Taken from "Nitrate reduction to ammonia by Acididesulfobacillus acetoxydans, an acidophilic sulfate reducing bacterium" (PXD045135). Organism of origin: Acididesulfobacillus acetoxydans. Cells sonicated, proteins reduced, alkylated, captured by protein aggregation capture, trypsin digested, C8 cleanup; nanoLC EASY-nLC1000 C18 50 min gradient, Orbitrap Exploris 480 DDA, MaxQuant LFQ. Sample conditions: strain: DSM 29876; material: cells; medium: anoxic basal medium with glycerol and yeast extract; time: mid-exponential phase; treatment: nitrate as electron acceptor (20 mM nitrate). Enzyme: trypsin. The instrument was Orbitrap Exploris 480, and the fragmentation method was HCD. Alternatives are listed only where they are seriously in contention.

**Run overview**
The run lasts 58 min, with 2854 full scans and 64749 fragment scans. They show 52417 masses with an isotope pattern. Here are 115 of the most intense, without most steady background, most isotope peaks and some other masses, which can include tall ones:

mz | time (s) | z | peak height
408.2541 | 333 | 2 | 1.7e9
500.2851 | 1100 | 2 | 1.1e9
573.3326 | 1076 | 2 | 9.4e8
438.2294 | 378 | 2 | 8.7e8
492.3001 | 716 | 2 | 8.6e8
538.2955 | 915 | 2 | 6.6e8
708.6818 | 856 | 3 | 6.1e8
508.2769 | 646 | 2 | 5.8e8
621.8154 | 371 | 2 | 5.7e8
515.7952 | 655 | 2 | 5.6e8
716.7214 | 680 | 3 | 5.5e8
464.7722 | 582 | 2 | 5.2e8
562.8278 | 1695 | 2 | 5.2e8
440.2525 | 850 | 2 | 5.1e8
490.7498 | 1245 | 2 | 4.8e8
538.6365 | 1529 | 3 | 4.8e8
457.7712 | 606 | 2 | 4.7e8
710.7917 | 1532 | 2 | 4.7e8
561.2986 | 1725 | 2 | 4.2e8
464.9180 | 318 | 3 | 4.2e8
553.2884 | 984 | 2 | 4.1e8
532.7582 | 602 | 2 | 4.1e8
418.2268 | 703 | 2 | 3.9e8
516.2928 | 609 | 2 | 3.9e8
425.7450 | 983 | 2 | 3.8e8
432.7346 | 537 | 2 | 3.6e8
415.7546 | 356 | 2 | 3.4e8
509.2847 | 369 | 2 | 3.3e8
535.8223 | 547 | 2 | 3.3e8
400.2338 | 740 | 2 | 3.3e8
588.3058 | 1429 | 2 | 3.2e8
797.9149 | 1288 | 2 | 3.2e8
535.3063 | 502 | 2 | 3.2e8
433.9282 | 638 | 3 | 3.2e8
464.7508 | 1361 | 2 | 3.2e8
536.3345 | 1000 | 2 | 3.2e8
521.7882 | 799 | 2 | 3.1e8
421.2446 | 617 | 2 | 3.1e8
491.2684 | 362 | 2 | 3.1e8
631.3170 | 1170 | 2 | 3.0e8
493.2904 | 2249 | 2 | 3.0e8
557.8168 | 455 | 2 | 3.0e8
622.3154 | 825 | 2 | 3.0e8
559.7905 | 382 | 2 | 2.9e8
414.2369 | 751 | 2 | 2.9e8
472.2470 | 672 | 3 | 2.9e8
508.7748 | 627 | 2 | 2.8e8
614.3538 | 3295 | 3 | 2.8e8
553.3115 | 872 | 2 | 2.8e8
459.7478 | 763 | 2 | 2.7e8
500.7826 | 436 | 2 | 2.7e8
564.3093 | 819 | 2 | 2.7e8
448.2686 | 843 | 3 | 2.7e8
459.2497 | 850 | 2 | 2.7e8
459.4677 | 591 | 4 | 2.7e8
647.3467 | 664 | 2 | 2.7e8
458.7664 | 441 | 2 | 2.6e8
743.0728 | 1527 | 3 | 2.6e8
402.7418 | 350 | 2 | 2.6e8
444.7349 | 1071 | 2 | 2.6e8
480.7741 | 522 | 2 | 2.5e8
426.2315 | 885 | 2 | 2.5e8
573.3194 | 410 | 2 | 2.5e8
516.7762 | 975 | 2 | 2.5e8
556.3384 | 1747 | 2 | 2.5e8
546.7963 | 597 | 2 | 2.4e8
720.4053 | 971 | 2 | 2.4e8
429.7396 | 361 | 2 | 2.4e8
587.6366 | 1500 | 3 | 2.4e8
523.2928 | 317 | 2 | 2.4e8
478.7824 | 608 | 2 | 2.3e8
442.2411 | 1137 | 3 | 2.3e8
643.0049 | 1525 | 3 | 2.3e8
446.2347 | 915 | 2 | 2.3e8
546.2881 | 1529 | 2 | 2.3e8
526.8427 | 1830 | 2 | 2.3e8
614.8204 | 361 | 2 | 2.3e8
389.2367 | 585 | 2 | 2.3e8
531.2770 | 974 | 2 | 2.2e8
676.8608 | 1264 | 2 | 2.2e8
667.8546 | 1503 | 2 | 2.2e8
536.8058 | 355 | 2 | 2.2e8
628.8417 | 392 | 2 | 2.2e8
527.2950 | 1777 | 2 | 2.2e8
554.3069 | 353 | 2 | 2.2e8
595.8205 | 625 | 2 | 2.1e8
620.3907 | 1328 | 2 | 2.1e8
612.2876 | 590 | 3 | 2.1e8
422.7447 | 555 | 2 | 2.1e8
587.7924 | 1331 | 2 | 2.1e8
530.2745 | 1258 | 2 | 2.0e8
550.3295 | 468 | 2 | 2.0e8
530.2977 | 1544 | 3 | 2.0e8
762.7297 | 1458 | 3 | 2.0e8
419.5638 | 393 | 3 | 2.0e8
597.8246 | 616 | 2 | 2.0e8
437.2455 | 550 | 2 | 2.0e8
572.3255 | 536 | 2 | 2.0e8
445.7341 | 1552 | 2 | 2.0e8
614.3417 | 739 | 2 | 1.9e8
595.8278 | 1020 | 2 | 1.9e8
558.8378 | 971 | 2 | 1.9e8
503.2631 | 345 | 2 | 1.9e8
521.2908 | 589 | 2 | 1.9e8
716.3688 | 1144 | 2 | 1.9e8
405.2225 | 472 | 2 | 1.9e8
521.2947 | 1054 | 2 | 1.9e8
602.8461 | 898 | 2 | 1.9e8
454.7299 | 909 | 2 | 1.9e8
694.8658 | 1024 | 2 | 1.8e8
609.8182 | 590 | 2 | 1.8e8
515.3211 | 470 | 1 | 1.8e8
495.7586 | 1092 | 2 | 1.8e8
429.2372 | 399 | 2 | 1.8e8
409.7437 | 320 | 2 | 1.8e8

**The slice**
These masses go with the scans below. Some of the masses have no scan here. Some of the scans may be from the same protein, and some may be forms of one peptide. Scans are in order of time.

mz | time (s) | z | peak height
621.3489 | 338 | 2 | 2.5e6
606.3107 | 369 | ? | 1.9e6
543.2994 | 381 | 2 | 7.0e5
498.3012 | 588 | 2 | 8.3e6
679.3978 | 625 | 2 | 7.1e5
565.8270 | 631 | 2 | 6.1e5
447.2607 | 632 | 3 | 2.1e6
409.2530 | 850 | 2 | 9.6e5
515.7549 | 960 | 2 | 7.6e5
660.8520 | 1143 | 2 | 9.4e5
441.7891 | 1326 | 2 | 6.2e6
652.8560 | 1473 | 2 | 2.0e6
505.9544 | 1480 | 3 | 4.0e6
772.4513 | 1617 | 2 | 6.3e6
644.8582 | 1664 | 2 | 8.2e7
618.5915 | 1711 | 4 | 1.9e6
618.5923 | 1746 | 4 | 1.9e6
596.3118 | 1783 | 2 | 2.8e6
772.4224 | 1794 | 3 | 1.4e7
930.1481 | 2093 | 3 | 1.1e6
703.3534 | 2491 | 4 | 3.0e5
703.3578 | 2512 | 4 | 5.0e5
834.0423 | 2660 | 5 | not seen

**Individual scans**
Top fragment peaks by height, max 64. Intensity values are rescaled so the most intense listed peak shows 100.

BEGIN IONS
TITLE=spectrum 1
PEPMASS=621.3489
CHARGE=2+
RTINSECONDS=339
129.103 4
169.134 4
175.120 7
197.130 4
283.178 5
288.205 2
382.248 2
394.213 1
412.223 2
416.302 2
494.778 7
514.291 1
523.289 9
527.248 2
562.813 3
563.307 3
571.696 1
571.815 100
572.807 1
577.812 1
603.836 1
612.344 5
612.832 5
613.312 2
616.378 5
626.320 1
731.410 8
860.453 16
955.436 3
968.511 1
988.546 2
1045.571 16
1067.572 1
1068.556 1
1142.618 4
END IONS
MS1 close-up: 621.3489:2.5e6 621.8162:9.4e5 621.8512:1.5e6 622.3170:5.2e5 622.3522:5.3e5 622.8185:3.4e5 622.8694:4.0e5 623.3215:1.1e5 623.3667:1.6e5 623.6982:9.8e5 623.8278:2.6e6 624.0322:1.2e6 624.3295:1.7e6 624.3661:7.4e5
Best hit: VPGKEDAELKR
Est. probability: 0.99
Protein: Glutaredoxin-related protein (DEACI_1336, A0A8S0W7Q1)
Matched peaks: a2 (169.134), y1 (175.120), b2 (197.130), int(PGK) (283.178), b4 (382.248), int(PGKE) (412.223), y3 (416.302), y8 2+ (494.778), y9-H2O 2+ (514.291), y9 2+ (523.289), int(PGKED) (527.248), y10-H2O 2+ (562.813), y10-NH3 2+ (563.307), y10 2+ (571.815), parent-H2O 2+ (612.344), parent-NH3 2+ (612.832), y5 (616.378), b6 (626.320), y6 (731.410), y7 (860.453), y8 (988.546), y9 (1045.571), b10 (1067.572), y10 (1142.618)

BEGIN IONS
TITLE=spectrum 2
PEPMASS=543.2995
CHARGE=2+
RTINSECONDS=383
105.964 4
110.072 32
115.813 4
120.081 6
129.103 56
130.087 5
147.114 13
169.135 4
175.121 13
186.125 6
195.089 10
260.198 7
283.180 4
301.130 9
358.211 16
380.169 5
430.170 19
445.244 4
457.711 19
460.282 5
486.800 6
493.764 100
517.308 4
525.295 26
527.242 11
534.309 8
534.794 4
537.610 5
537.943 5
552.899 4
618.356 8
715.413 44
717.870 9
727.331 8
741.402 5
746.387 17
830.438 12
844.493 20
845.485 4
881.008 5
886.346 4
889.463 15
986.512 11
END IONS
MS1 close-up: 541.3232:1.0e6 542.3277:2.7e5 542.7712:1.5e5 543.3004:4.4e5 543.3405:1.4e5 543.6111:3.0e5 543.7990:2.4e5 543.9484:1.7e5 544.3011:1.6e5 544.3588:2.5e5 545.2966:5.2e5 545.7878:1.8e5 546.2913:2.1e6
Relative to scan 1, this peptide measures about 156.10 Da lighter. Moved by the same mass, divided by the ion's charge: that scan's y3 to 260.198 (y2 here), y5 to 460.282 (y4 here), y9 to 889.463 (y8 here), y9 2+ to 445.244 (y8 2+ here), y10 to 986.512 (y9 here).
Best hit: VPGKEDAELK
Est. probability: 0.85
Not ruled out: something else (confidence 0.15)
Protein: Glutaredoxin-related protein (DEACI_1336, A0A8S0W7Q1)
Matched peaks: y1-H2O (129.103), y1-NH3 (130.087), y1 (147.114), a2 (169.135), y2 (260.198), int(PGK) (283.180), y8 2+ (445.244), y4 (460.282), y9 2+ (493.764), y8 (889.463), y9 (986.512)
Probably mixed in: HGGGAFSGKDPTKVDR, 3+, precursor 543.61. Ions: y1 (175.121), b2 (195.089), b5 (380.169), b6 (527.242), y5 (618.356), y6 (715.413), y7 (830.438)

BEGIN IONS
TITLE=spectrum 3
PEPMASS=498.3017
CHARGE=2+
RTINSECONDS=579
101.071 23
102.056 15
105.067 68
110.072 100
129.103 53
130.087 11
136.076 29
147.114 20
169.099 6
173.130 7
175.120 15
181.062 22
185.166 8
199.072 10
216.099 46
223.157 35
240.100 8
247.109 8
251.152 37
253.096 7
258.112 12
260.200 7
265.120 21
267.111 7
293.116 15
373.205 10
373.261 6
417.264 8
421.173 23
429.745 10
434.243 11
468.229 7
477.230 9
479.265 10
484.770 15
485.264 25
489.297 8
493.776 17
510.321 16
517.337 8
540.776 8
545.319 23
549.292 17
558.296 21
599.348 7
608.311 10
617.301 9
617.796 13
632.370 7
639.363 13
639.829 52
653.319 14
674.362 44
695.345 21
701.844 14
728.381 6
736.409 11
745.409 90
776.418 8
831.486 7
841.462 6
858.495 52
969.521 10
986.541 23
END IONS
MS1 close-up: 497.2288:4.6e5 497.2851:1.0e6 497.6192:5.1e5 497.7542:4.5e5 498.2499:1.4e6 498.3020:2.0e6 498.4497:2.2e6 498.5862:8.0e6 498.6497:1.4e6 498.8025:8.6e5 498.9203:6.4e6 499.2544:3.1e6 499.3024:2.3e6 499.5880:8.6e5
Best hit: HLLDEKLK
Est. probability: 0.99
Protein: Penicillinase repressor (DEACI_0898, A0A8S0XAQ8)
Matched peaks: imm(E) (102.056), imm(H) (110.072), y1-H2O (129.103), y1-NH3 (130.087), y1 (147.114), a2 (223.157), b2 (251.152), y2 (260.200), b4 (479.265), parent-H2O 2+ (489.297), y4 (517.337), b5 (608.311), y5 (632.370), b6 (736.409), b7-H2O (831.486)

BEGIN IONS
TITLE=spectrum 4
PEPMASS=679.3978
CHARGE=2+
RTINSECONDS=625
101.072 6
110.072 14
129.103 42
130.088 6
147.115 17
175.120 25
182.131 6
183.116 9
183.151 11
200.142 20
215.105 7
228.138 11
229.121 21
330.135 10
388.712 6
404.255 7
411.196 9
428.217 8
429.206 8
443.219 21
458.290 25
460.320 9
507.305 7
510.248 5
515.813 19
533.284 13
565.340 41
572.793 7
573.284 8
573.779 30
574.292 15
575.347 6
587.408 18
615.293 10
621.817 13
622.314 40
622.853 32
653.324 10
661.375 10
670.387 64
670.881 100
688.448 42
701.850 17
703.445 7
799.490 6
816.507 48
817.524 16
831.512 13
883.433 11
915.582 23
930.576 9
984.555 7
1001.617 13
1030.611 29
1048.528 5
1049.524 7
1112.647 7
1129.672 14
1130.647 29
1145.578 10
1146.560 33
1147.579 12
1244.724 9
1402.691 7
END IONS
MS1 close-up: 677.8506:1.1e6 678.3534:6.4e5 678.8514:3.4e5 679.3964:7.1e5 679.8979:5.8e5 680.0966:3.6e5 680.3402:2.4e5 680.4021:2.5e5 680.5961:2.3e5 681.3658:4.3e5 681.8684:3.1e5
Best hit: QVEAVQKDVTIK
Est. probability: 0.90
Protein: Glutaredoxin-related protein (DEACI_1336, A0A8S0W7Q1)
Matched peaks: a1 (101.072), y1-H2O (129.103), y1-NH3 (130.088), y1 (147.115), a2 (200.142), b2 (228.138), b4-NH3 (411.196), b4 (428.217), y4 (460.320), y5 (575.347), parent-H2O 2+ (670.387), parent-NH3 2+ (670.881), y6 (703.445), y7 (831.512), y8 (930.576), y9 (1001.617), y10-H2O (1112.647), y10 (1130.647)

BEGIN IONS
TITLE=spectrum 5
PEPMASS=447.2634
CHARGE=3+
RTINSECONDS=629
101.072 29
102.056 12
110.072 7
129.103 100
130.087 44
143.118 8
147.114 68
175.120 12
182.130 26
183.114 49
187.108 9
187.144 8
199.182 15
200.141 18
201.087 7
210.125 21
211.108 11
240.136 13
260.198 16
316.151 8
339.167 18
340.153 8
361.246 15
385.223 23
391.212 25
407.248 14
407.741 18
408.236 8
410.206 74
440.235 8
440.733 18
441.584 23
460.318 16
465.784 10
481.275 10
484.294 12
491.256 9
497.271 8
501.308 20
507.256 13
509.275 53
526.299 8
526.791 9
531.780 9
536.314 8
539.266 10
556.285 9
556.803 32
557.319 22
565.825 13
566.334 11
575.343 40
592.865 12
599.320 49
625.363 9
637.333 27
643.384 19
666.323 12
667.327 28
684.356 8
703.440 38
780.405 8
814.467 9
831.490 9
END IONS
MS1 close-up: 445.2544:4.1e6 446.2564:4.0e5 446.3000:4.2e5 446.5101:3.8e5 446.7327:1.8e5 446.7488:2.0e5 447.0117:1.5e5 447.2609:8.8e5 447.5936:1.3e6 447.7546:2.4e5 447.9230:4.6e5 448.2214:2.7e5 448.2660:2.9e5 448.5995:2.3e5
Against scan 4, the neutral mass is about 18.01 Da lighter. Shared peaks include that scan's y1, y4, y5 and y6. Moved by the same mass: that scan's b4 to 410.206.
Best hit: QVE(-18.01)AVQKDVTIK
Est. probability: 0.85
Not ruled out: something else (confidence 0.15)
Protein: Glutaredoxin-related protein (DEACI_1336, A0A8S0W7Q1)
Matched peaks: a1 (101.072), y1-H2O (129.103), y1-NH3 (130.087), y1 (147.114), a2 (200.141), b2-H2O (210.125), b2-NH3 (211.108), y2 (260.198), int(DVT) (316.151), b3 (339.167), y3 (361.246), y7-H2O 2+ (407.248), y7-NH3 2+ (407.741), b4 (410.206), b8 2+ (440.733), parent-NH3 3+ (441.584), y4 (460.318), y8 2+ (465.784), y9 2+ (501.308), b5 (509.275), b10-H2O 2+ (531.780), y5 (575.343), b6 (637.333), y6 (703.440), y7-NH3 (814.467), y7 (831.490)

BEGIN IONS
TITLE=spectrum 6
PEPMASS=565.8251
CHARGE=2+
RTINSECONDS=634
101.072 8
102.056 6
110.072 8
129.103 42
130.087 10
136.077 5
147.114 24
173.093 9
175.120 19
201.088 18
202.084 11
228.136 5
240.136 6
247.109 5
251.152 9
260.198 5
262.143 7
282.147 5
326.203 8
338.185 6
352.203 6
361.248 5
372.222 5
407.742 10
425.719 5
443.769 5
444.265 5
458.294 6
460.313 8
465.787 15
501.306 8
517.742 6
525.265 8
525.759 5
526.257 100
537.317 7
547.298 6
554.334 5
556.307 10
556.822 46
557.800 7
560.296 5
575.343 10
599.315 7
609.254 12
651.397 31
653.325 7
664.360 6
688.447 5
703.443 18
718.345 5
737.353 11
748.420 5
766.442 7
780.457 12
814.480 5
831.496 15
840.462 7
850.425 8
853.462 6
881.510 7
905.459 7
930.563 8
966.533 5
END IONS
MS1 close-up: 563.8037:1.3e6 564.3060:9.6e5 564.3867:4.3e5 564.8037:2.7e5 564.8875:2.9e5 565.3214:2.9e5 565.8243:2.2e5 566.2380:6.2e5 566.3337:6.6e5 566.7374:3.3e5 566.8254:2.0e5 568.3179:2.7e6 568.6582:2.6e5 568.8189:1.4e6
Compared with scan 4, this peptide measures about 227.15 Da lighter. Recurring here: that scan's y1, y4, y5, y6, y7 and y8.
Best hit: EAVQKDVTIK
Est. probability: 0.99
Protein: Glutaredoxin-related protein (DEACI_1336, A0A8S0W7Q1)
Matched peaks: imm(Q) (101.072), a1 (102.056), y1-H2O (129.103), y1-NH3 (130.087), y1 (147.114), a2 (173.093), b2 (201.088), y2 (260.198), b3-H2O (282.147), y3 (361.248), y7-NH3 2+ (407.742), y4 (460.313), y8 2+ (465.787), y9 2+ (501.306), b5 (556.307), parent-H2O 2+ (556.822), y5 (575.343), b6-H2O (653.325), y6 (703.443), y7-NH3 (814.480), y7 (831.496), y8 (930.563), b9-H2O (966.533)

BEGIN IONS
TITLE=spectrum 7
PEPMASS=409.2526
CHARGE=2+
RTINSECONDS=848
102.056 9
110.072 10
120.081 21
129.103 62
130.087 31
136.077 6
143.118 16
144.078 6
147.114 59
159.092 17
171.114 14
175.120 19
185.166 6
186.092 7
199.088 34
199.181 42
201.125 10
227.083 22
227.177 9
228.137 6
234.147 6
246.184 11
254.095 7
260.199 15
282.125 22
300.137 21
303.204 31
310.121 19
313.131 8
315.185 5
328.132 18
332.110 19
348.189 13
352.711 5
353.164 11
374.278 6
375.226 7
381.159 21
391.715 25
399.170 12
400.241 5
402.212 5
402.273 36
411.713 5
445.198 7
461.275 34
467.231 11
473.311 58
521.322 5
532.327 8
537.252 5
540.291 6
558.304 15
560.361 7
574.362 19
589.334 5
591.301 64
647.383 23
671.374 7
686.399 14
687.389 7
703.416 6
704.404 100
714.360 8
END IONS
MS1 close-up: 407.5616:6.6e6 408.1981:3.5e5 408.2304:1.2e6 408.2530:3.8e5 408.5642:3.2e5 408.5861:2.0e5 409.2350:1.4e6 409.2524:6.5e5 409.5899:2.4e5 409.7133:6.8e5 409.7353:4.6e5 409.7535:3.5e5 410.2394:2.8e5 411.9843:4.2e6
Best hit: IGSWKVK
Est. probability: 0.99
Protein: Pyridoxal 5'-phosphate synthase subunit PdxS (pdxS, A0A8S0XAI0)
Matched peaks: y1-H2O (129.103), y1-NH3 (130.087), a2 (143.118), y1 (147.114), imm(W) (159.092), b2 (171.114), y2 (246.184), y6 2+ (352.711), y3 (374.278), parent-H2O 2+ (400.241), y4 (560.361), y5 (647.383), y6-H2O (686.399), y6-NH3 (687.389), y6 (704.404)

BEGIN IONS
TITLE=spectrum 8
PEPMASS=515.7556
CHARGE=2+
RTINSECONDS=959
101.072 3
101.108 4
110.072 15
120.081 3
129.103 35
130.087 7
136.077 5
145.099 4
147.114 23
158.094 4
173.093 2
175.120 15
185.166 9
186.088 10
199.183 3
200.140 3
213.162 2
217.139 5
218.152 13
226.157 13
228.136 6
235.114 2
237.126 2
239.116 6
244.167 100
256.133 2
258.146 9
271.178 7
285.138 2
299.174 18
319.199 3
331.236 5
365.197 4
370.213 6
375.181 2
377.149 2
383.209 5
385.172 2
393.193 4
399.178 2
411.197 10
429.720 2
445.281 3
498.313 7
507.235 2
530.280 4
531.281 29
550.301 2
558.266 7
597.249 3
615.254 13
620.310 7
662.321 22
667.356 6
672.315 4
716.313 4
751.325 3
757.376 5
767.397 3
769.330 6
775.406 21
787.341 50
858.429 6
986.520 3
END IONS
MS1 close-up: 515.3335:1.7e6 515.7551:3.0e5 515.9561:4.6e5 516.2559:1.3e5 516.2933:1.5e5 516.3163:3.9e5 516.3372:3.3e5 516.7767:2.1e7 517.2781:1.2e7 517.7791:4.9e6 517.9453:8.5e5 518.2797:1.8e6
Best hit: ATTHFNDPK
Est. probability: 0.99
Protein: Pyridoxal 5'-phosphate synthase subunit PdxS (pdxS, A0A8S0XAI0)
Matched peaks: imm(K) (101.108), imm(H) (110.072), imm(F) (120.081), y1-H2O (129.103), y1-NH3 (130.087), a2 (145.099), y1 (147.114), b2 (173.093), y2-H2O (226.157), y4 2+ (237.126), int(TH) (239.116), y2 (244.167), b3-H2O (256.133), int(HF) (285.138), int(FND) (377.149), b7-H2O 2+ (385.172), b4-H2O (393.193), int(HFN) (399.178), b4 (411.197), parent-NH3 2+ (507.235), b5 (558.266), y5 (620.310), b6 (672.315), y6 (757.376), b7-H2O (769.330), b7 (787.341), y7 (858.429)

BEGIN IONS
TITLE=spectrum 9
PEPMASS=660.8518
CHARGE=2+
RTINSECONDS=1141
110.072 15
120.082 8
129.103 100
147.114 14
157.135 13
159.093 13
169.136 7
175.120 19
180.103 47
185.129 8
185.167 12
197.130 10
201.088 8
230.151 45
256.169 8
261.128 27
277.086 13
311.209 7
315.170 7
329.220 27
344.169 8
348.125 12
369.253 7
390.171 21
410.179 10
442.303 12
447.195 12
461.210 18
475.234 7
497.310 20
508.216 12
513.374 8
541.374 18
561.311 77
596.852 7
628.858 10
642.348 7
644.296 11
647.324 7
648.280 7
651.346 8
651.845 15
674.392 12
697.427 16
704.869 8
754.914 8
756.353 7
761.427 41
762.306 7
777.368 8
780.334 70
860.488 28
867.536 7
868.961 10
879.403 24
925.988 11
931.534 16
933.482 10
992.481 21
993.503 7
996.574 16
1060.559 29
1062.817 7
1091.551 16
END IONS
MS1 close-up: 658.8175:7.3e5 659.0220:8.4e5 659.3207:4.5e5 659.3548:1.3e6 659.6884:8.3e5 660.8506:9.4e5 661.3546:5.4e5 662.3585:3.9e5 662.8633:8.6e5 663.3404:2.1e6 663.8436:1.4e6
Best hit: IM(+15.99)EAVSIPVM(+15.99)AK
Est. probability: 0.99
Protein: Pyridoxal 5'-phosphate synthase subunit PdxS (pdxS, A0A8S0XAI0)
Matched peaks: y1-H2O (129.103), y1 (147.114), b2-CH4SO (197.130), b2 (261.128), int(M(+15.99)EA) (348.125), b3 (390.171), int(M(+15.99)EAV) (447.195), b4 (461.210), y5-CH4SO (497.310), y5 (561.311), parent-H2O 2+ (651.845), y6 (674.392), y7-CH4SO (697.427), y7 (761.427), y8 (860.488), y9-CH4SO (867.536), y9 (931.534), y10-CH4SO (996.574)

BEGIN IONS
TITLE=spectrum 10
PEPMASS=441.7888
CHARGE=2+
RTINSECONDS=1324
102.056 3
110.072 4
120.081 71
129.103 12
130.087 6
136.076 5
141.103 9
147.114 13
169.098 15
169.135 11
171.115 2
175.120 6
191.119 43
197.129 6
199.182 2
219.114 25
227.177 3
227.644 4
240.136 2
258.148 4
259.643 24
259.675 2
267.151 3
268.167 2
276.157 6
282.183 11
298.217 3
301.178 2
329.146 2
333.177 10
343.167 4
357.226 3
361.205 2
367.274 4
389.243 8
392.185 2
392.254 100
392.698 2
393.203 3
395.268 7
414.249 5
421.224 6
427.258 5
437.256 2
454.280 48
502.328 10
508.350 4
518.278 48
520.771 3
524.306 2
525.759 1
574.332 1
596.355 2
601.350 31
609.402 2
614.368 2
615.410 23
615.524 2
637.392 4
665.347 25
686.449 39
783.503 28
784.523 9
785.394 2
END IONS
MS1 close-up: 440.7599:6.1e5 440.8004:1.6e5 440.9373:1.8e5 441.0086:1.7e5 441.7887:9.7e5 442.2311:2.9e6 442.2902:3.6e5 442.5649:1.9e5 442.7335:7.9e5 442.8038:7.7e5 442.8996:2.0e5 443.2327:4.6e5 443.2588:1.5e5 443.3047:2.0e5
Best hit: VPALILEK
Est. probability: 0.99
Protein: Glutaredoxin-related protein (DEACI_1336, A0A8S0W7Q1)
Matched peaks: imm(E) (102.056), y1-H2O (129.103), y1-NH3 (130.087), y1 (147.114), a2 (169.135), b2 (197.129), y2-H2O (258.148), b3 (268.167), y2 (276.157), int(PAL) (282.183), int(ALI) (298.217), y3 (389.243), y7 2+ (392.254), int(PALI) (395.268), y4 (502.328), int(PALIL) (508.350), y5 (615.410), int(PALILE) (637.392), y6 (686.449), y7 (783.503)

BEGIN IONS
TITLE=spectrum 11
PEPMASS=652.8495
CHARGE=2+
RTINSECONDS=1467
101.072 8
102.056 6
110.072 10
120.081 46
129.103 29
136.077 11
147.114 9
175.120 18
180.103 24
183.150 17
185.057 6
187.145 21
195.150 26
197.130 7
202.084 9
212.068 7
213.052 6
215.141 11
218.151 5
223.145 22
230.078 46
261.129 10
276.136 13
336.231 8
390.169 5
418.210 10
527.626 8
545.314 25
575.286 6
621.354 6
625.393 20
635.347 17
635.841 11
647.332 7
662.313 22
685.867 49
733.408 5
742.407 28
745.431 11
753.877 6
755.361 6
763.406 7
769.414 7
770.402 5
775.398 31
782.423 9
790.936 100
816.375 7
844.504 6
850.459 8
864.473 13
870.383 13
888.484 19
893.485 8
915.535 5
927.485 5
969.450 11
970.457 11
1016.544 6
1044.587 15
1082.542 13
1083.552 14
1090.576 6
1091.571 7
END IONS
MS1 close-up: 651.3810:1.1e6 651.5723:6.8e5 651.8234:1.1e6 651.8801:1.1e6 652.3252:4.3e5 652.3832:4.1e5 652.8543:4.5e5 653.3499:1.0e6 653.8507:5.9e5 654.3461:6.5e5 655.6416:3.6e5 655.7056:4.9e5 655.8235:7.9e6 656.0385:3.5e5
Against scan 9, this peptide measures about 16.00 Da lighter. The peaks in common include that scan's b2, b3 and y1. Moved by the same mass: scan 9's y5 to 545.314, y7 to 745.431, y9 to 915.535.
Best hit: IM(+15.99)EAVSIPVMAK
Est. probability: 0.90
Protein: Pyridoxal 5'-phosphate synthase subunit PdxS (pdxS, A0A8S0XAI0)
Matched peaks: imm(E) (102.056), y1-H2O (129.103), y1 (147.114), b2-CH4SO (197.130), y2 (218.151), b2 (261.129), b3 (390.169), y5 (545.314), y7 (745.431), y8 (844.504), y9 (915.535), y10 (1044.587)

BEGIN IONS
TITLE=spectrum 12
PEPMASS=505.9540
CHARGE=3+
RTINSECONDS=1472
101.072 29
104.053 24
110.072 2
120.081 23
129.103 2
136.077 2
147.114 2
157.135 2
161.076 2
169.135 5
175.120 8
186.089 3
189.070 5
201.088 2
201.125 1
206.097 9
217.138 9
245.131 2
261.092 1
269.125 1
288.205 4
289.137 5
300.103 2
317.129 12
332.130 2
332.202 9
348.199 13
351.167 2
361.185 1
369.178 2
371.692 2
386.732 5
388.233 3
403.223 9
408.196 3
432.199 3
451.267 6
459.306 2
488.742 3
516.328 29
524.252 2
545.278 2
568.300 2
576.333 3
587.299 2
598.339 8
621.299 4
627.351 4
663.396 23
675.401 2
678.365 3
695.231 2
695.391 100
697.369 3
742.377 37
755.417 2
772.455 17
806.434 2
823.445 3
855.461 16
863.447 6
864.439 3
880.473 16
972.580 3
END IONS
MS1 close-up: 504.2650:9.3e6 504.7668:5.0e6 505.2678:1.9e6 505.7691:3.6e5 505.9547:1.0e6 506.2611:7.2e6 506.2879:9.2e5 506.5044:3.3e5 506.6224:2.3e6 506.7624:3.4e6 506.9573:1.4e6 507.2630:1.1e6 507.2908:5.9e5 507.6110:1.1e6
Best hit: IMEAVSIPVMAKAR
Est. probability: 0.90
Protein: Pyridoxal 5'-phosphate synthase subunit PdxS (pdxS, A0A8S0XAI0)
Matched peaks: imm(M) (104.053), y1 (175.120), a2 (217.138), b2 (245.131), y7 2+ (386.732), y5 (576.333), y6 (675.401), y7 (772.455), b8-H2O (823.445), y9 (972.580)
Probably mixed in: MGQPFYLR, 2+, precursor 506.26. Ions: b2 (189.070), y2 (288.205), b3 (317.129), y3 (451.267), y4 (598.339), y5 (695.391), y7 (880.473)

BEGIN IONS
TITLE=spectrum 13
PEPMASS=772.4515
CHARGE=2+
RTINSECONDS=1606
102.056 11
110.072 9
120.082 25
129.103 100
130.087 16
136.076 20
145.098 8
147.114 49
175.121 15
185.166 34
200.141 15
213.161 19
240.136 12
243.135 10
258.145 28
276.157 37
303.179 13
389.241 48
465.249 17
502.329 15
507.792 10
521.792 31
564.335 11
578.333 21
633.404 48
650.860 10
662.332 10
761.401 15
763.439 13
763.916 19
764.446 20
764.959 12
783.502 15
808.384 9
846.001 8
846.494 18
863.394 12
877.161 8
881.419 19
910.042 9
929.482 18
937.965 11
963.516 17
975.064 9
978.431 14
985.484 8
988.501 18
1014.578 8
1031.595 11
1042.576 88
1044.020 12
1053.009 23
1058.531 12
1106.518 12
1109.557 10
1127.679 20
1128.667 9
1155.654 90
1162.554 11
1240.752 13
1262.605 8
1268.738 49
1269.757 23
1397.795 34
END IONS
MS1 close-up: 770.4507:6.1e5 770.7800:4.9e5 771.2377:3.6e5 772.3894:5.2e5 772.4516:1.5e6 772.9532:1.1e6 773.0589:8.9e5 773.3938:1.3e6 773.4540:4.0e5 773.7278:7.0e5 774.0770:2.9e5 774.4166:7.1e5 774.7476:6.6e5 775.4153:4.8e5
Against scan 10, the neutral mass is about 661.33 Da heavier. The peaks in common include that scan's y1, y2, y3, y4 and y7. Moved by the same mass: scan 10's b3 to 929.482 (b8 here).
Best hit: YDVQRVPALILEK
Est. probability: 0.99
Protein: Glutaredoxin-related protein (DEACI_1336, A0A8S0W7Q1)
Matched peaks: imm(E) (102.056), y1-H2O (129.103), y1-NH3 (130.087), imm(Y) (136.076), y1 (147.114), int(LE) (243.135), y2-H2O (258.145), y2 (276.157), y3 (389.241), b8 2+ (465.249), y4 (502.329), b9 2+ (521.792), b10 2+ (578.333), y11 2+ (633.404), b5 (662.332), b6 (761.401), parent-H2O 2+ (763.439), y7 (783.502), b8 (929.482), a9 (1014.578), b9 (1042.576), b10 (1155.654), a11 (1240.752), b11 (1268.738), b12 (1397.795)

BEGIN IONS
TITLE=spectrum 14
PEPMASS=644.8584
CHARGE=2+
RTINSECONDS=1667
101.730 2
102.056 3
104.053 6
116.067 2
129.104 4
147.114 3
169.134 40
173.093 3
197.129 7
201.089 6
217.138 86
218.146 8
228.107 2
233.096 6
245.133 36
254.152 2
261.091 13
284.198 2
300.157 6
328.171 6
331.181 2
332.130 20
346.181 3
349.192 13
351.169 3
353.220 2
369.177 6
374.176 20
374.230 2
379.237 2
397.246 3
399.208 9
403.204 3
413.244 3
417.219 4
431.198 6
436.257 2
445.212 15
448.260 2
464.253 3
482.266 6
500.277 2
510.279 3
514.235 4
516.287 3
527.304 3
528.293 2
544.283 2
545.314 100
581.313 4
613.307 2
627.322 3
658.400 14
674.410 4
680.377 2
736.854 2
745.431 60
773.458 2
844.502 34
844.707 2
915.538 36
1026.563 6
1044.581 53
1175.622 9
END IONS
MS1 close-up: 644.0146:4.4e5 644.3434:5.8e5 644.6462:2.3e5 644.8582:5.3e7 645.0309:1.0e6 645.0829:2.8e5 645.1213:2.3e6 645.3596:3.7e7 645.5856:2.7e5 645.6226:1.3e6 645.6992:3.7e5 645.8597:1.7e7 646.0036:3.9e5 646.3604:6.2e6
Compared with scan 11, this peptide measures about 15.98 Da lighter. Recurring here: that scan's y1, y5, y7, y8, y9 and y10.
Best hit: IMEAVSIPVMAK
Est. probability: 0.99
Protein: Pyridoxal 5'-phosphate synthase subunit PdxS (pdxS, A0A8S0XAI0)
Matched peaks: imm(E) (102.056), imm(M) (104.053), y1-H2O (129.104), y1 (147.114), int(PV-CO) (169.134), int(EA-CO) (173.093), int(PV) (197.129), int(EA) (201.089), a2 (217.138), int(ME-CO) (233.096), b2 (245.133), int(ME) (261.091), int(EAV) (300.157), int(PVM) (328.171), y3-H2O (331.181), int(MEA) (332.130), a3 (346.181), y3 (349.192), b3 (374.176), int(VSIP) (397.246), int(PVMA) (399.208), a4 (417.219), int(MEAV) (431.198), b4 (445.212), y4 (448.260), a5 (516.287), y5-NH3 (528.293), b5 (544.283), y5 (545.314), b6-H2O (613.307), y6 (658.400), y7 (745.431), y8 (844.502), y9 (915.538), y10-H2O (1026.563), y10 (1044.581), y11 (1175.622)

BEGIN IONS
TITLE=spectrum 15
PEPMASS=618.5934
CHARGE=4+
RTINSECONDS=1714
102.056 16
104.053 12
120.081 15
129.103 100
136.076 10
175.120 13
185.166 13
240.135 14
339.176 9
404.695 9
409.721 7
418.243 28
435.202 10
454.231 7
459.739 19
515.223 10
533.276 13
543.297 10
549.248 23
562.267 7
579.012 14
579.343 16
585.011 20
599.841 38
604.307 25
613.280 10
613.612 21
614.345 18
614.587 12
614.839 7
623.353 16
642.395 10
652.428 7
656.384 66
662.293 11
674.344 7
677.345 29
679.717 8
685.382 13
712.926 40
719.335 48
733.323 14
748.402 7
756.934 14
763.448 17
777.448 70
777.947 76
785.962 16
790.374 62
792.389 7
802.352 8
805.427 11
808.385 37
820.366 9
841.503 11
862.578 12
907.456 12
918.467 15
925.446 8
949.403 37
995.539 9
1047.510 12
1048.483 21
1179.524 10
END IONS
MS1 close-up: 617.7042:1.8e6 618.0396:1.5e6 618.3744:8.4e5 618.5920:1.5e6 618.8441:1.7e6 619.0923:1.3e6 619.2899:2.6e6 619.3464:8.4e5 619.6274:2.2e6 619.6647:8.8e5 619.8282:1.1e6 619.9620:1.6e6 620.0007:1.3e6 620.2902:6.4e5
Best hit: RYDVQRVPALILEKADADSGVR
Est. probability: 0.99
Protein: Glutaredoxin-related protein (DEACI_1336, A0A8S0W7Q1)
Matched peaks: imm(E) (102.056), imm(Y) (136.076), y1 (175.120), b6 2+ (409.721), y4 (418.243), b3 (435.202), y9 2+ (459.739), y5 (533.276), b9 2+ (543.297), b15 3+ (585.011), b10 2+ (599.841), y6 (604.307), parent-NH3 4+ (614.345), b16 3+ (623.353), b11 2+ (656.384), y19 3+ (679.717), b18 3+ (685.382), b12 2+ (712.926), y7 (719.335), b13 2+ (777.448), b13 2+ 13C (777.947), y8 (790.374), b14 2+ (841.503), y9 (918.467), y10 (1047.510)
Probably mixed in: RQDDFASEVMKEMNR, 3+, precursor 619.29. Ions: b4 (515.223), y4 (549.248), b5 (662.293), y5 (677.345), y6 (808.385), b7 (820.366), y7 (907.456), b8 (949.403), b10 (1179.524)

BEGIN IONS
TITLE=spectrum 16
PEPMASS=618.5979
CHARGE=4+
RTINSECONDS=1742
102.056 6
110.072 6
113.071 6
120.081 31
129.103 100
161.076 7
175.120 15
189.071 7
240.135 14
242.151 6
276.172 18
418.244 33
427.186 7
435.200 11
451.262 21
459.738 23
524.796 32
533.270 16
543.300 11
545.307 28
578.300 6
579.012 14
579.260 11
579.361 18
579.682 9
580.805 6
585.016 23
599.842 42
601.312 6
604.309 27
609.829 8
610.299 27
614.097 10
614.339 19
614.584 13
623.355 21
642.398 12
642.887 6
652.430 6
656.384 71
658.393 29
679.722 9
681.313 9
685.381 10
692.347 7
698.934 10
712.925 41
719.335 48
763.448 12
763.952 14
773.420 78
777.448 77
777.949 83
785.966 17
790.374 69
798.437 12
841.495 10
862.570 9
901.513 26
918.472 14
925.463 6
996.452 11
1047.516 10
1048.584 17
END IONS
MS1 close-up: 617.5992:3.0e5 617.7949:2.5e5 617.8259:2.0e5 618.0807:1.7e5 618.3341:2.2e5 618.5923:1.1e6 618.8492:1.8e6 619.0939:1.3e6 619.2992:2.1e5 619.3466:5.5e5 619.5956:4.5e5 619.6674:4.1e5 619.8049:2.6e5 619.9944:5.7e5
The same precursor as scan 15 and at about the same time. The peaks in common include that scan's y5, y6, y7, y8, y9, y9 2+, y10 and y19 3+.
Best hit: RYDVQRVPALILEKADADSGVR
Est. probability: 0.90
Protein: Glutaredoxin-related protein (DEACI_1336, A0A8S0W7Q1)
Matched peaks: imm(E) (102.056), y1 (175.120), y4 (418.244), b3 (435.200), y9 2+ (459.738), y5 (533.270), b9 2+ (543.300), y11 2+ (580.805), b15 3+ (585.016), b10 2+ (599.842), y6 (604.309), parent-H2O 4+ (614.097), parent-NH3 4+ (614.339), b16 3+ (623.355), b11 2+ (656.384), y19 3+ (679.722), b18 3+ (685.381), b12 2+ (712.925), y7 (719.335), b13 2+ (777.448), b13 2+ 13C (777.949), y8 (790.374), b14 2+ (841.495), y9 (918.472), y10 (1047.516)

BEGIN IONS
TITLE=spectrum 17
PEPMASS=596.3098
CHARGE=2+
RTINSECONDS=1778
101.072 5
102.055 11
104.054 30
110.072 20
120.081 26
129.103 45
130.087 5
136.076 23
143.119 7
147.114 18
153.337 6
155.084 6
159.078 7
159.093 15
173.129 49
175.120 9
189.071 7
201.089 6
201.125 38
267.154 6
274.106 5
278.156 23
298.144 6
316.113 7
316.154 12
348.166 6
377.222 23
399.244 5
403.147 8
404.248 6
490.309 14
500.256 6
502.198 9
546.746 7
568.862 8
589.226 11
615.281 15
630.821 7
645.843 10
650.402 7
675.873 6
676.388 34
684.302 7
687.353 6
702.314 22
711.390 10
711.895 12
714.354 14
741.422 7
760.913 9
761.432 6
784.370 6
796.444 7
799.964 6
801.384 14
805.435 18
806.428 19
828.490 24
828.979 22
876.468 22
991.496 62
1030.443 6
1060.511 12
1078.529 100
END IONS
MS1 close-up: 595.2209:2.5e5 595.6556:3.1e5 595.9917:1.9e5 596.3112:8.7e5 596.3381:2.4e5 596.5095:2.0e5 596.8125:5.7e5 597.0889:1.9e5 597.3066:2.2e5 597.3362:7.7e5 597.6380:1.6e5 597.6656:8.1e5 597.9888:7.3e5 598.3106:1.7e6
Best hit: ISDAEWLVMK
Est. probability: 0.99
Protein: Penicillinase repressor (DEACI_0898, A0A8S0XAQ8)
Matched peaks: imm(E) (102.055), imm(M) (104.054), y1-H2O (129.103), y1-NH3 (130.087), y1 (147.114), imm(W) (159.093), a2 (173.129), int(AE) (201.089), b2 (201.125), int(SDA) (274.106), y2 (278.156), b3-H2O (298.144), int(DAE) (316.113), b3 (316.154), y3 (377.222), int(WLV) (399.244), int(SDAE) (403.147), y4 (490.309), int(AEWL) (500.256), int(DAEW) (502.198), y5 (676.388), b6-H2O (684.302), b6 (702.314), y6 (805.435), y7 (876.468), y8 (991.496), y9-H2O (1060.511), y9 (1078.529)

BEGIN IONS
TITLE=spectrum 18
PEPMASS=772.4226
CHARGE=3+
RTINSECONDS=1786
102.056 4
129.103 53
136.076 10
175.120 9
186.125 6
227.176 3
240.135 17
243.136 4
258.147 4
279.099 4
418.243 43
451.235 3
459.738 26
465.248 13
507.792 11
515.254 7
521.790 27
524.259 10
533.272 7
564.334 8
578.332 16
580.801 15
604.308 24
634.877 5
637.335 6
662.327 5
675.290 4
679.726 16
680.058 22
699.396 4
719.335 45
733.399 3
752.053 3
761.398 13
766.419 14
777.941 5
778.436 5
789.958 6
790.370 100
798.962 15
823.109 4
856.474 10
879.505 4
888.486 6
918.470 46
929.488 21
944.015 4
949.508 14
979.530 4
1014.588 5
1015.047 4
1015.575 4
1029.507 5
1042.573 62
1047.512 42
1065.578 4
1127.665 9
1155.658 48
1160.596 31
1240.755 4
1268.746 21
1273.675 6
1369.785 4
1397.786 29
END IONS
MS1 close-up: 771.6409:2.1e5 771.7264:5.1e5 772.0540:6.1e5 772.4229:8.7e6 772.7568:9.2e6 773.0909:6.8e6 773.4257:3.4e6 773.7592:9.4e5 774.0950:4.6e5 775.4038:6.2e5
Relative to scan 15, this peptide measures about 156.10 Da lighter. Recurring here: scan 15's y5, y6, y7, y8, y9, y9 2+, y10 and y19 3+. Moved by the same mass, divided by the ion's charge: scan 15's b3 to 279.099 (b2 here), b9 2+ to 465.248 (b8 2+ here), b10 2+ to 521.790 (b9 2+ here), b11 2+ to 578.332 (b10 2+ here), b12 2+ to 634.877 (b11 2+ here).
Best hit: YDVQRVPALILEKADADSGVR
Est. probability: 0.99
Protein: Glutaredoxin-related protein (DEACI_1336, A0A8S0W7Q1)
Matched peaks: imm(E) (102.056), imm(Y) (136.076), y1 (175.120), int(LI) (227.176), int(EK-H2O) (240.135), int(LE) (243.136), int(EK) (258.147), b2 (279.099), y4 (418.243), y9 2+ (459.738), b8 2+ (465.248), b9 2+ (521.790), y10 2+ (524.259), y5 (533.272), b10 2+ (578.332), y11 2+ (580.801), y6 (604.308), b11 2+ (634.877), b5 (662.327), y19 3+ (679.726), y19 3+ 13C (680.058), b12 2+ (699.396), y7 (719.335), a6 (733.399), b6 (761.398), parent-H2O 3+ (766.419), b14-H2O 2+ (789.958), y8 (790.370), b14 2+ (798.962), b15 2+ (856.474), y9 (918.470), b8 (929.488), b17 2+ (949.508), y10-H2O (1029.507), b9 (1042.573), y10 (1047.512), a10 (1127.665), b10 (1155.658), y11 (1160.596), b11 (1268.746), y12 (1273.675), a12 (1369.785), b12 (1397.786)

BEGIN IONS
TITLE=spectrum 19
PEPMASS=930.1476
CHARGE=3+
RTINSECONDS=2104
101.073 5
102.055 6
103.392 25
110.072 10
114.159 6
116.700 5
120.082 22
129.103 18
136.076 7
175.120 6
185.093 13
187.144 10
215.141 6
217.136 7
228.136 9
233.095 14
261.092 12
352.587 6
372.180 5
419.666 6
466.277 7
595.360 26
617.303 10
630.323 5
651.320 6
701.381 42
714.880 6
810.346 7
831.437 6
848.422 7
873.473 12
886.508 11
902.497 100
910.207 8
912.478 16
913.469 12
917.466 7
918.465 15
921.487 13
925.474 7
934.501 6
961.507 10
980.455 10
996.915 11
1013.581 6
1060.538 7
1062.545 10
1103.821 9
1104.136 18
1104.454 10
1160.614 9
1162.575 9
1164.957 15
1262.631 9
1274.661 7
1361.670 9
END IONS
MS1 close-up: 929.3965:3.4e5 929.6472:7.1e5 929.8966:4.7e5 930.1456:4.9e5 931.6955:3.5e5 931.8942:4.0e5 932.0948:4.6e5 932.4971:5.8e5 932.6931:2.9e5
Best hit: TLADISKDLGEAM(+15.99)PGLEISTIAENQR
Est. probability: 0.60
Not ruled out: something else (confidence 0.40)
Protein: Pyridoxal 5'-phosphate synthase subunit PdxS (pdxS, A0A8S0XAI0), if the peptide is right
Matched peaks: imm(Q) (101.073), imm(E) (102.055), y1 (175.120), a2 (187.144), b2 (215.141), y5 (617.303), y7 (831.437), y8 (918.465), b13 (1361.670)

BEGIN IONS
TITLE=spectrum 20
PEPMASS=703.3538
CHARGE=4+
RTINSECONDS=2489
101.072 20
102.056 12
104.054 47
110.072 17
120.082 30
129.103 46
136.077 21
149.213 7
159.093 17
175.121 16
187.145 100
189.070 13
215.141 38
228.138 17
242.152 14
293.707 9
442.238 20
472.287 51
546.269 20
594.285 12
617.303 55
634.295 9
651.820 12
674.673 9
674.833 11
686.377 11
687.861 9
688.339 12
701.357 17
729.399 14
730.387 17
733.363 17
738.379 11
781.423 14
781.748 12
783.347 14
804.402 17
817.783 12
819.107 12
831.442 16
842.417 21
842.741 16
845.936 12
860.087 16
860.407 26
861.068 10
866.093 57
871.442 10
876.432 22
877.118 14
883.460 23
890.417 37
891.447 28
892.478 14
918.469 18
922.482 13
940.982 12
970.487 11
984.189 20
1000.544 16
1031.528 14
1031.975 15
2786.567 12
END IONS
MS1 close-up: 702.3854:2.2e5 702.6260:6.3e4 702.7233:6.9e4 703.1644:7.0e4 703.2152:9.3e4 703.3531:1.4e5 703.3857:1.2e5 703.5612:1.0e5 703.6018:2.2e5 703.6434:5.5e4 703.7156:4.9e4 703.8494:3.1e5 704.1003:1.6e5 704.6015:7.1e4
Best hit: TLADISKDLGEAMPGLEISTIAENQR with a potassium ion in place of a proton (+37.956 Da); the site is not settled
Est. probability: 0.40
Not ruled out: something else (confidence 0.60)
Protein: Pyridoxal 5'-phosphate synthase subunit PdxS (pdxS, A0A8S0XAI0), if the peptide is right
Matched peaks: imm(Q) (101.072), imm(E) (102.056), imm(M) (104.054), y1 (175.121), a2 (187.145), b2 (215.141), y4 (546.269), y5 (617.303), y6 (730.387), y13 2+ (733.363), y7 (831.442), y23 3+ (842.417), y24 3+ (866.093), b17 2+ (890.417), y8 (918.469)

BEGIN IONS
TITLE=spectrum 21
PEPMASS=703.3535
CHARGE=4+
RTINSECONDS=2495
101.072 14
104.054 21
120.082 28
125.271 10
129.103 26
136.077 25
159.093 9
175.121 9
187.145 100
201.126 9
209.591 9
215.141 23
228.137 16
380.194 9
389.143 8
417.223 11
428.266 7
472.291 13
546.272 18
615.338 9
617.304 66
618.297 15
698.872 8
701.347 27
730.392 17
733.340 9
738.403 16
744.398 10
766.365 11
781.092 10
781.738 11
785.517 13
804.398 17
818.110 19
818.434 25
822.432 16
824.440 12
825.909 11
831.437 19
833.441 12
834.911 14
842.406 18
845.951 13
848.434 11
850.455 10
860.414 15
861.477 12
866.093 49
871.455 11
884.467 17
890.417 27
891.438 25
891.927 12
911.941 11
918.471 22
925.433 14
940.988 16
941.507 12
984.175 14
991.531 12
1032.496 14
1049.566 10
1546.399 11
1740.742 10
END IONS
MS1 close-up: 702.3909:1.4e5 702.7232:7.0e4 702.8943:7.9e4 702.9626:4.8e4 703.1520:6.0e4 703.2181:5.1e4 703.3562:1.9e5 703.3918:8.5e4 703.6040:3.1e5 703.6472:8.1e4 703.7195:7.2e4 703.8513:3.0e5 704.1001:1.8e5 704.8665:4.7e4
Best hit: TLADISKDLGEAMPGLEISTIAENQR and a potassium ion in place of a proton (+37.956 Da), position not fixed by the fragments
Est. probability: 0.40
Not ruled out: something else (confidence 0.60)
Protein: Pyridoxal 5'-phosphate synthase subunit PdxS (pdxS, A0A8S0XAI0), if the peptide is right
Matched peaks: imm(Q) (101.072), imm(M) (104.054), y1 (175.121), a2 (187.145), b2 (215.141), y3 (417.223), y4 (546.272), y5 (617.304), b12-NH3 2+ (618.297), y6 (730.392), b16 2+ (825.909), y7 (831.437), y23 3+ (842.406), y24 3+ (866.093), b17 2+ (890.417), y8 (918.471), b20-NH3 2+ (1032.496)

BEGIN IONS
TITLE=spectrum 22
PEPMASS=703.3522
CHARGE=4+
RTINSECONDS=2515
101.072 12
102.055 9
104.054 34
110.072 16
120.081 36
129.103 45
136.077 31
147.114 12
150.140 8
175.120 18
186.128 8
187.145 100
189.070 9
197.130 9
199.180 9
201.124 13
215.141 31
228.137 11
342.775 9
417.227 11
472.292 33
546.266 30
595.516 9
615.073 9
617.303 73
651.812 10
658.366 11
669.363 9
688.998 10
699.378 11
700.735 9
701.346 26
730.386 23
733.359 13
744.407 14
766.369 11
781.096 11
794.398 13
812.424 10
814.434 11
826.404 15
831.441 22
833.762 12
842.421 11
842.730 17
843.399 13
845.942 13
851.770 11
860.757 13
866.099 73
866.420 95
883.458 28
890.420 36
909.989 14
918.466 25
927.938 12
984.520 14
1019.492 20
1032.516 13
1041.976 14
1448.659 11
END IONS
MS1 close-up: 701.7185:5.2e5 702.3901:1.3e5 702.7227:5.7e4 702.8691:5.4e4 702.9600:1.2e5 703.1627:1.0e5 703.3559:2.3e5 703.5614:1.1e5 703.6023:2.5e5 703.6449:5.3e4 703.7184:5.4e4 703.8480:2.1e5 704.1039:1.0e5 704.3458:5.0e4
Best hit: TLADISKDLGEAMPGLEISTIAENQR, carrying a potassium ion in place of a proton (+37.956 Da) at an undetermined site
Est. probability: 0.40
Not ruled out: something else (confidence 0.60)
Protein: Pyridoxal 5'-phosphate synthase subunit PdxS (pdxS, A0A8S0XAI0), if the peptide is right
Matched peaks: imm(Q) (101.072), imm(E) (102.055), imm(M) (104.054), y1 (175.120), a2 (187.145), b2-H2O (197.130), int(IS) (201.124), b2 (215.141), y3 (417.227), y4 (546.266), y5 (617.303), y6 (730.386), y13 2+ (733.359), y21 3+ (766.369), y7 (831.441), y23 3+ (842.421), y24 3+ (866.099), b17 2+ (890.420), y8 (918.466)

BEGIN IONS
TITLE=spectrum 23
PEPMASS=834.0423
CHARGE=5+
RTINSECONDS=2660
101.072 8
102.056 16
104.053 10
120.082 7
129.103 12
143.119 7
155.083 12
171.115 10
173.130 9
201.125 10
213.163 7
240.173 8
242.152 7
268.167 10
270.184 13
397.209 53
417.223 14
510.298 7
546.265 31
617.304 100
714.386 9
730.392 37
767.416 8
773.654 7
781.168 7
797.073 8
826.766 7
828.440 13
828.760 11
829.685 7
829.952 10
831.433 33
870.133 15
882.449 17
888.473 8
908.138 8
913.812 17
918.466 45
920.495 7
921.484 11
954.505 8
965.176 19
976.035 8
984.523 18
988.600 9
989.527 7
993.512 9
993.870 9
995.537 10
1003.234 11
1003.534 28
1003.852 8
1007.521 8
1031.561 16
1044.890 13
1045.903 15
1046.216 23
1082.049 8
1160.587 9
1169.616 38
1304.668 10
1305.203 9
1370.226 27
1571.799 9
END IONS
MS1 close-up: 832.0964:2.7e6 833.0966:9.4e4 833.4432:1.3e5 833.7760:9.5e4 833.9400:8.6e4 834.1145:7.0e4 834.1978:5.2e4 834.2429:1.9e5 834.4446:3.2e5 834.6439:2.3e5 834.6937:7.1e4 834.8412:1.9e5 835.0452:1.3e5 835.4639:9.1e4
Best hit: AVVLATTHFNDPKTLADISKDLGEAMPGLEISTIAENQR
Est. probability: 0.90
Protein: Pyridoxal 5'-phosphate synthase subunit PdxS (pdxS, A0A8S0XAI0)
Matched peaks: imm(Q) (101.072), imm(E) (102.056), imm(M) (104.053), imm(F) (120.082), a2 (143.119), int(PG) (155.083), b2 (171.115), int(IS-CO) (173.130), int(IS) (201.125), int(VL) (213.163), int(PGL) (268.167), b3 (270.184), int(PGLE) (397.209), y3 (417.223), int(PGLEI) (510.298), y4 (546.265), y5 (617.304), y13 2+ (714.386), y6 (730.392), y7 (831.433), b25 3+ (870.133), b26 3+ (913.812), y8 (918.466), b18 2+ (954.505), b28 3+ (965.176), b19-NH3 2+ (989.527), y9 (1031.561), y10 (1160.587), b11 (1169.616), b25 2+ (1304.668), b26 2+ (1370.226)

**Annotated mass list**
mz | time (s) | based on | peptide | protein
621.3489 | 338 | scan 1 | VPGKEDAELKR | Glutaredoxin-related protein (A0A8S0W7Q1)
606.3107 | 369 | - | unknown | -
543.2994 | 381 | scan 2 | VPGKEDAELK | Glutaredoxin-related protein (A0A8S0W7Q1)
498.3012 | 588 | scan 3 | HLLDEKLK | Penicillinase repressor (A0A8S0XAQ8)
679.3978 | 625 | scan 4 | QVEAVQKDVTIK | Glutaredoxin-related protein (A0A8S0W7Q1)
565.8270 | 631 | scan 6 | EAVQKDVTIK | Glutaredoxin-related protein (A0A8S0W7Q1)
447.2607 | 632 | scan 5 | QVE(-18.01)AVQKDVTIK | Glutaredoxin-related protein (A0A8S0W7Q1)
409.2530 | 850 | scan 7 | IGSWKVK | pdxS
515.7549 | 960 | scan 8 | ATTHFNDPK | pdxS
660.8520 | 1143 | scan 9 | IM(+15.99)EAVSIPVM(+15.99)AK | pdxS
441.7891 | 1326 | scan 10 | VPALILEK | Glutaredoxin-related protein (A0A8S0W7Q1)
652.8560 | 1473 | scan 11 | IM(+15.99)EAVSIPVMAK | pdxS
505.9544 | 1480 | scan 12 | IMEAVSIPVMAKAR | pdxS
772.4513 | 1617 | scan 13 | YDVQRVPALILEK | Glutaredoxin-related protein (A0A8S0W7Q1)
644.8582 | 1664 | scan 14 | IMEAVSIPVMAK | pdxS
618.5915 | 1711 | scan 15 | RYDVQRVPALILEKADADSGVR | Glutaredoxin-related protein (A0A8S0W7Q1)
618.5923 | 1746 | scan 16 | RYDVQRVPALILEKADADSGVR | Glutaredoxin-related protein (A0A8S0W7Q1)
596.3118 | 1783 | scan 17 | ISDAEWLVMK | Penicillinase repressor (A0A8S0XAQ8)
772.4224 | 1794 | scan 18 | YDVQRVPALILEKADADSGVR | Glutaredoxin-related protein (A0A8S0W7Q1)
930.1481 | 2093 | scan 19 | TLADISKDLGEAM(+15.99)PGLEISTIAENQR (uncertain) | pdxS, if the peptide is right
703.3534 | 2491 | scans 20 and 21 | TLADISKDLGEAMPGLEISTIAENQR and a potassium ion in place of a proton (+37.956 Da), position not fixed by the fragments (only a guess) | pdxS, if the peptide is right
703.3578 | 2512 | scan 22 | TLADISKDLGEAMPGLEISTIAENQR with a potassium ion in place of a proton (+37.956 Da); the site is not settled (only a guess) | pdxS, if the peptide is right
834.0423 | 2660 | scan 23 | AVVLATTHFNDPKTLADISKDLGEAMPGLEISTIAENQR | pdxS

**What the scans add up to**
- Scans 1, 2, 4, 5, 6, 10, 13, 15, 16 and 18: 8 peptides of Glutaredoxin-related protein (DEACI_1336, A0A8S0W7Q1). These scans cover residues 67-98 and 132-143 of its 149 residues.
- Scans 3 and 17: 2 peptides of Penicillinase repressor (DEACI_0898, A0A8S0XAQ8). These scans cover residues 8-17 and 118-125 of its 125 residues.
- Scans 7, 8, 9, 11, 12, 14 and 23: 5 peptides of Pyridoxal 5'-phosphate synthase subunit PdxS (pdxS, A0A8S0XAI0). These scans cover residues 4-10, 70-83 and 250-288 of its 294 residues. Scans 19, 20, 21 and 22 may belong here too.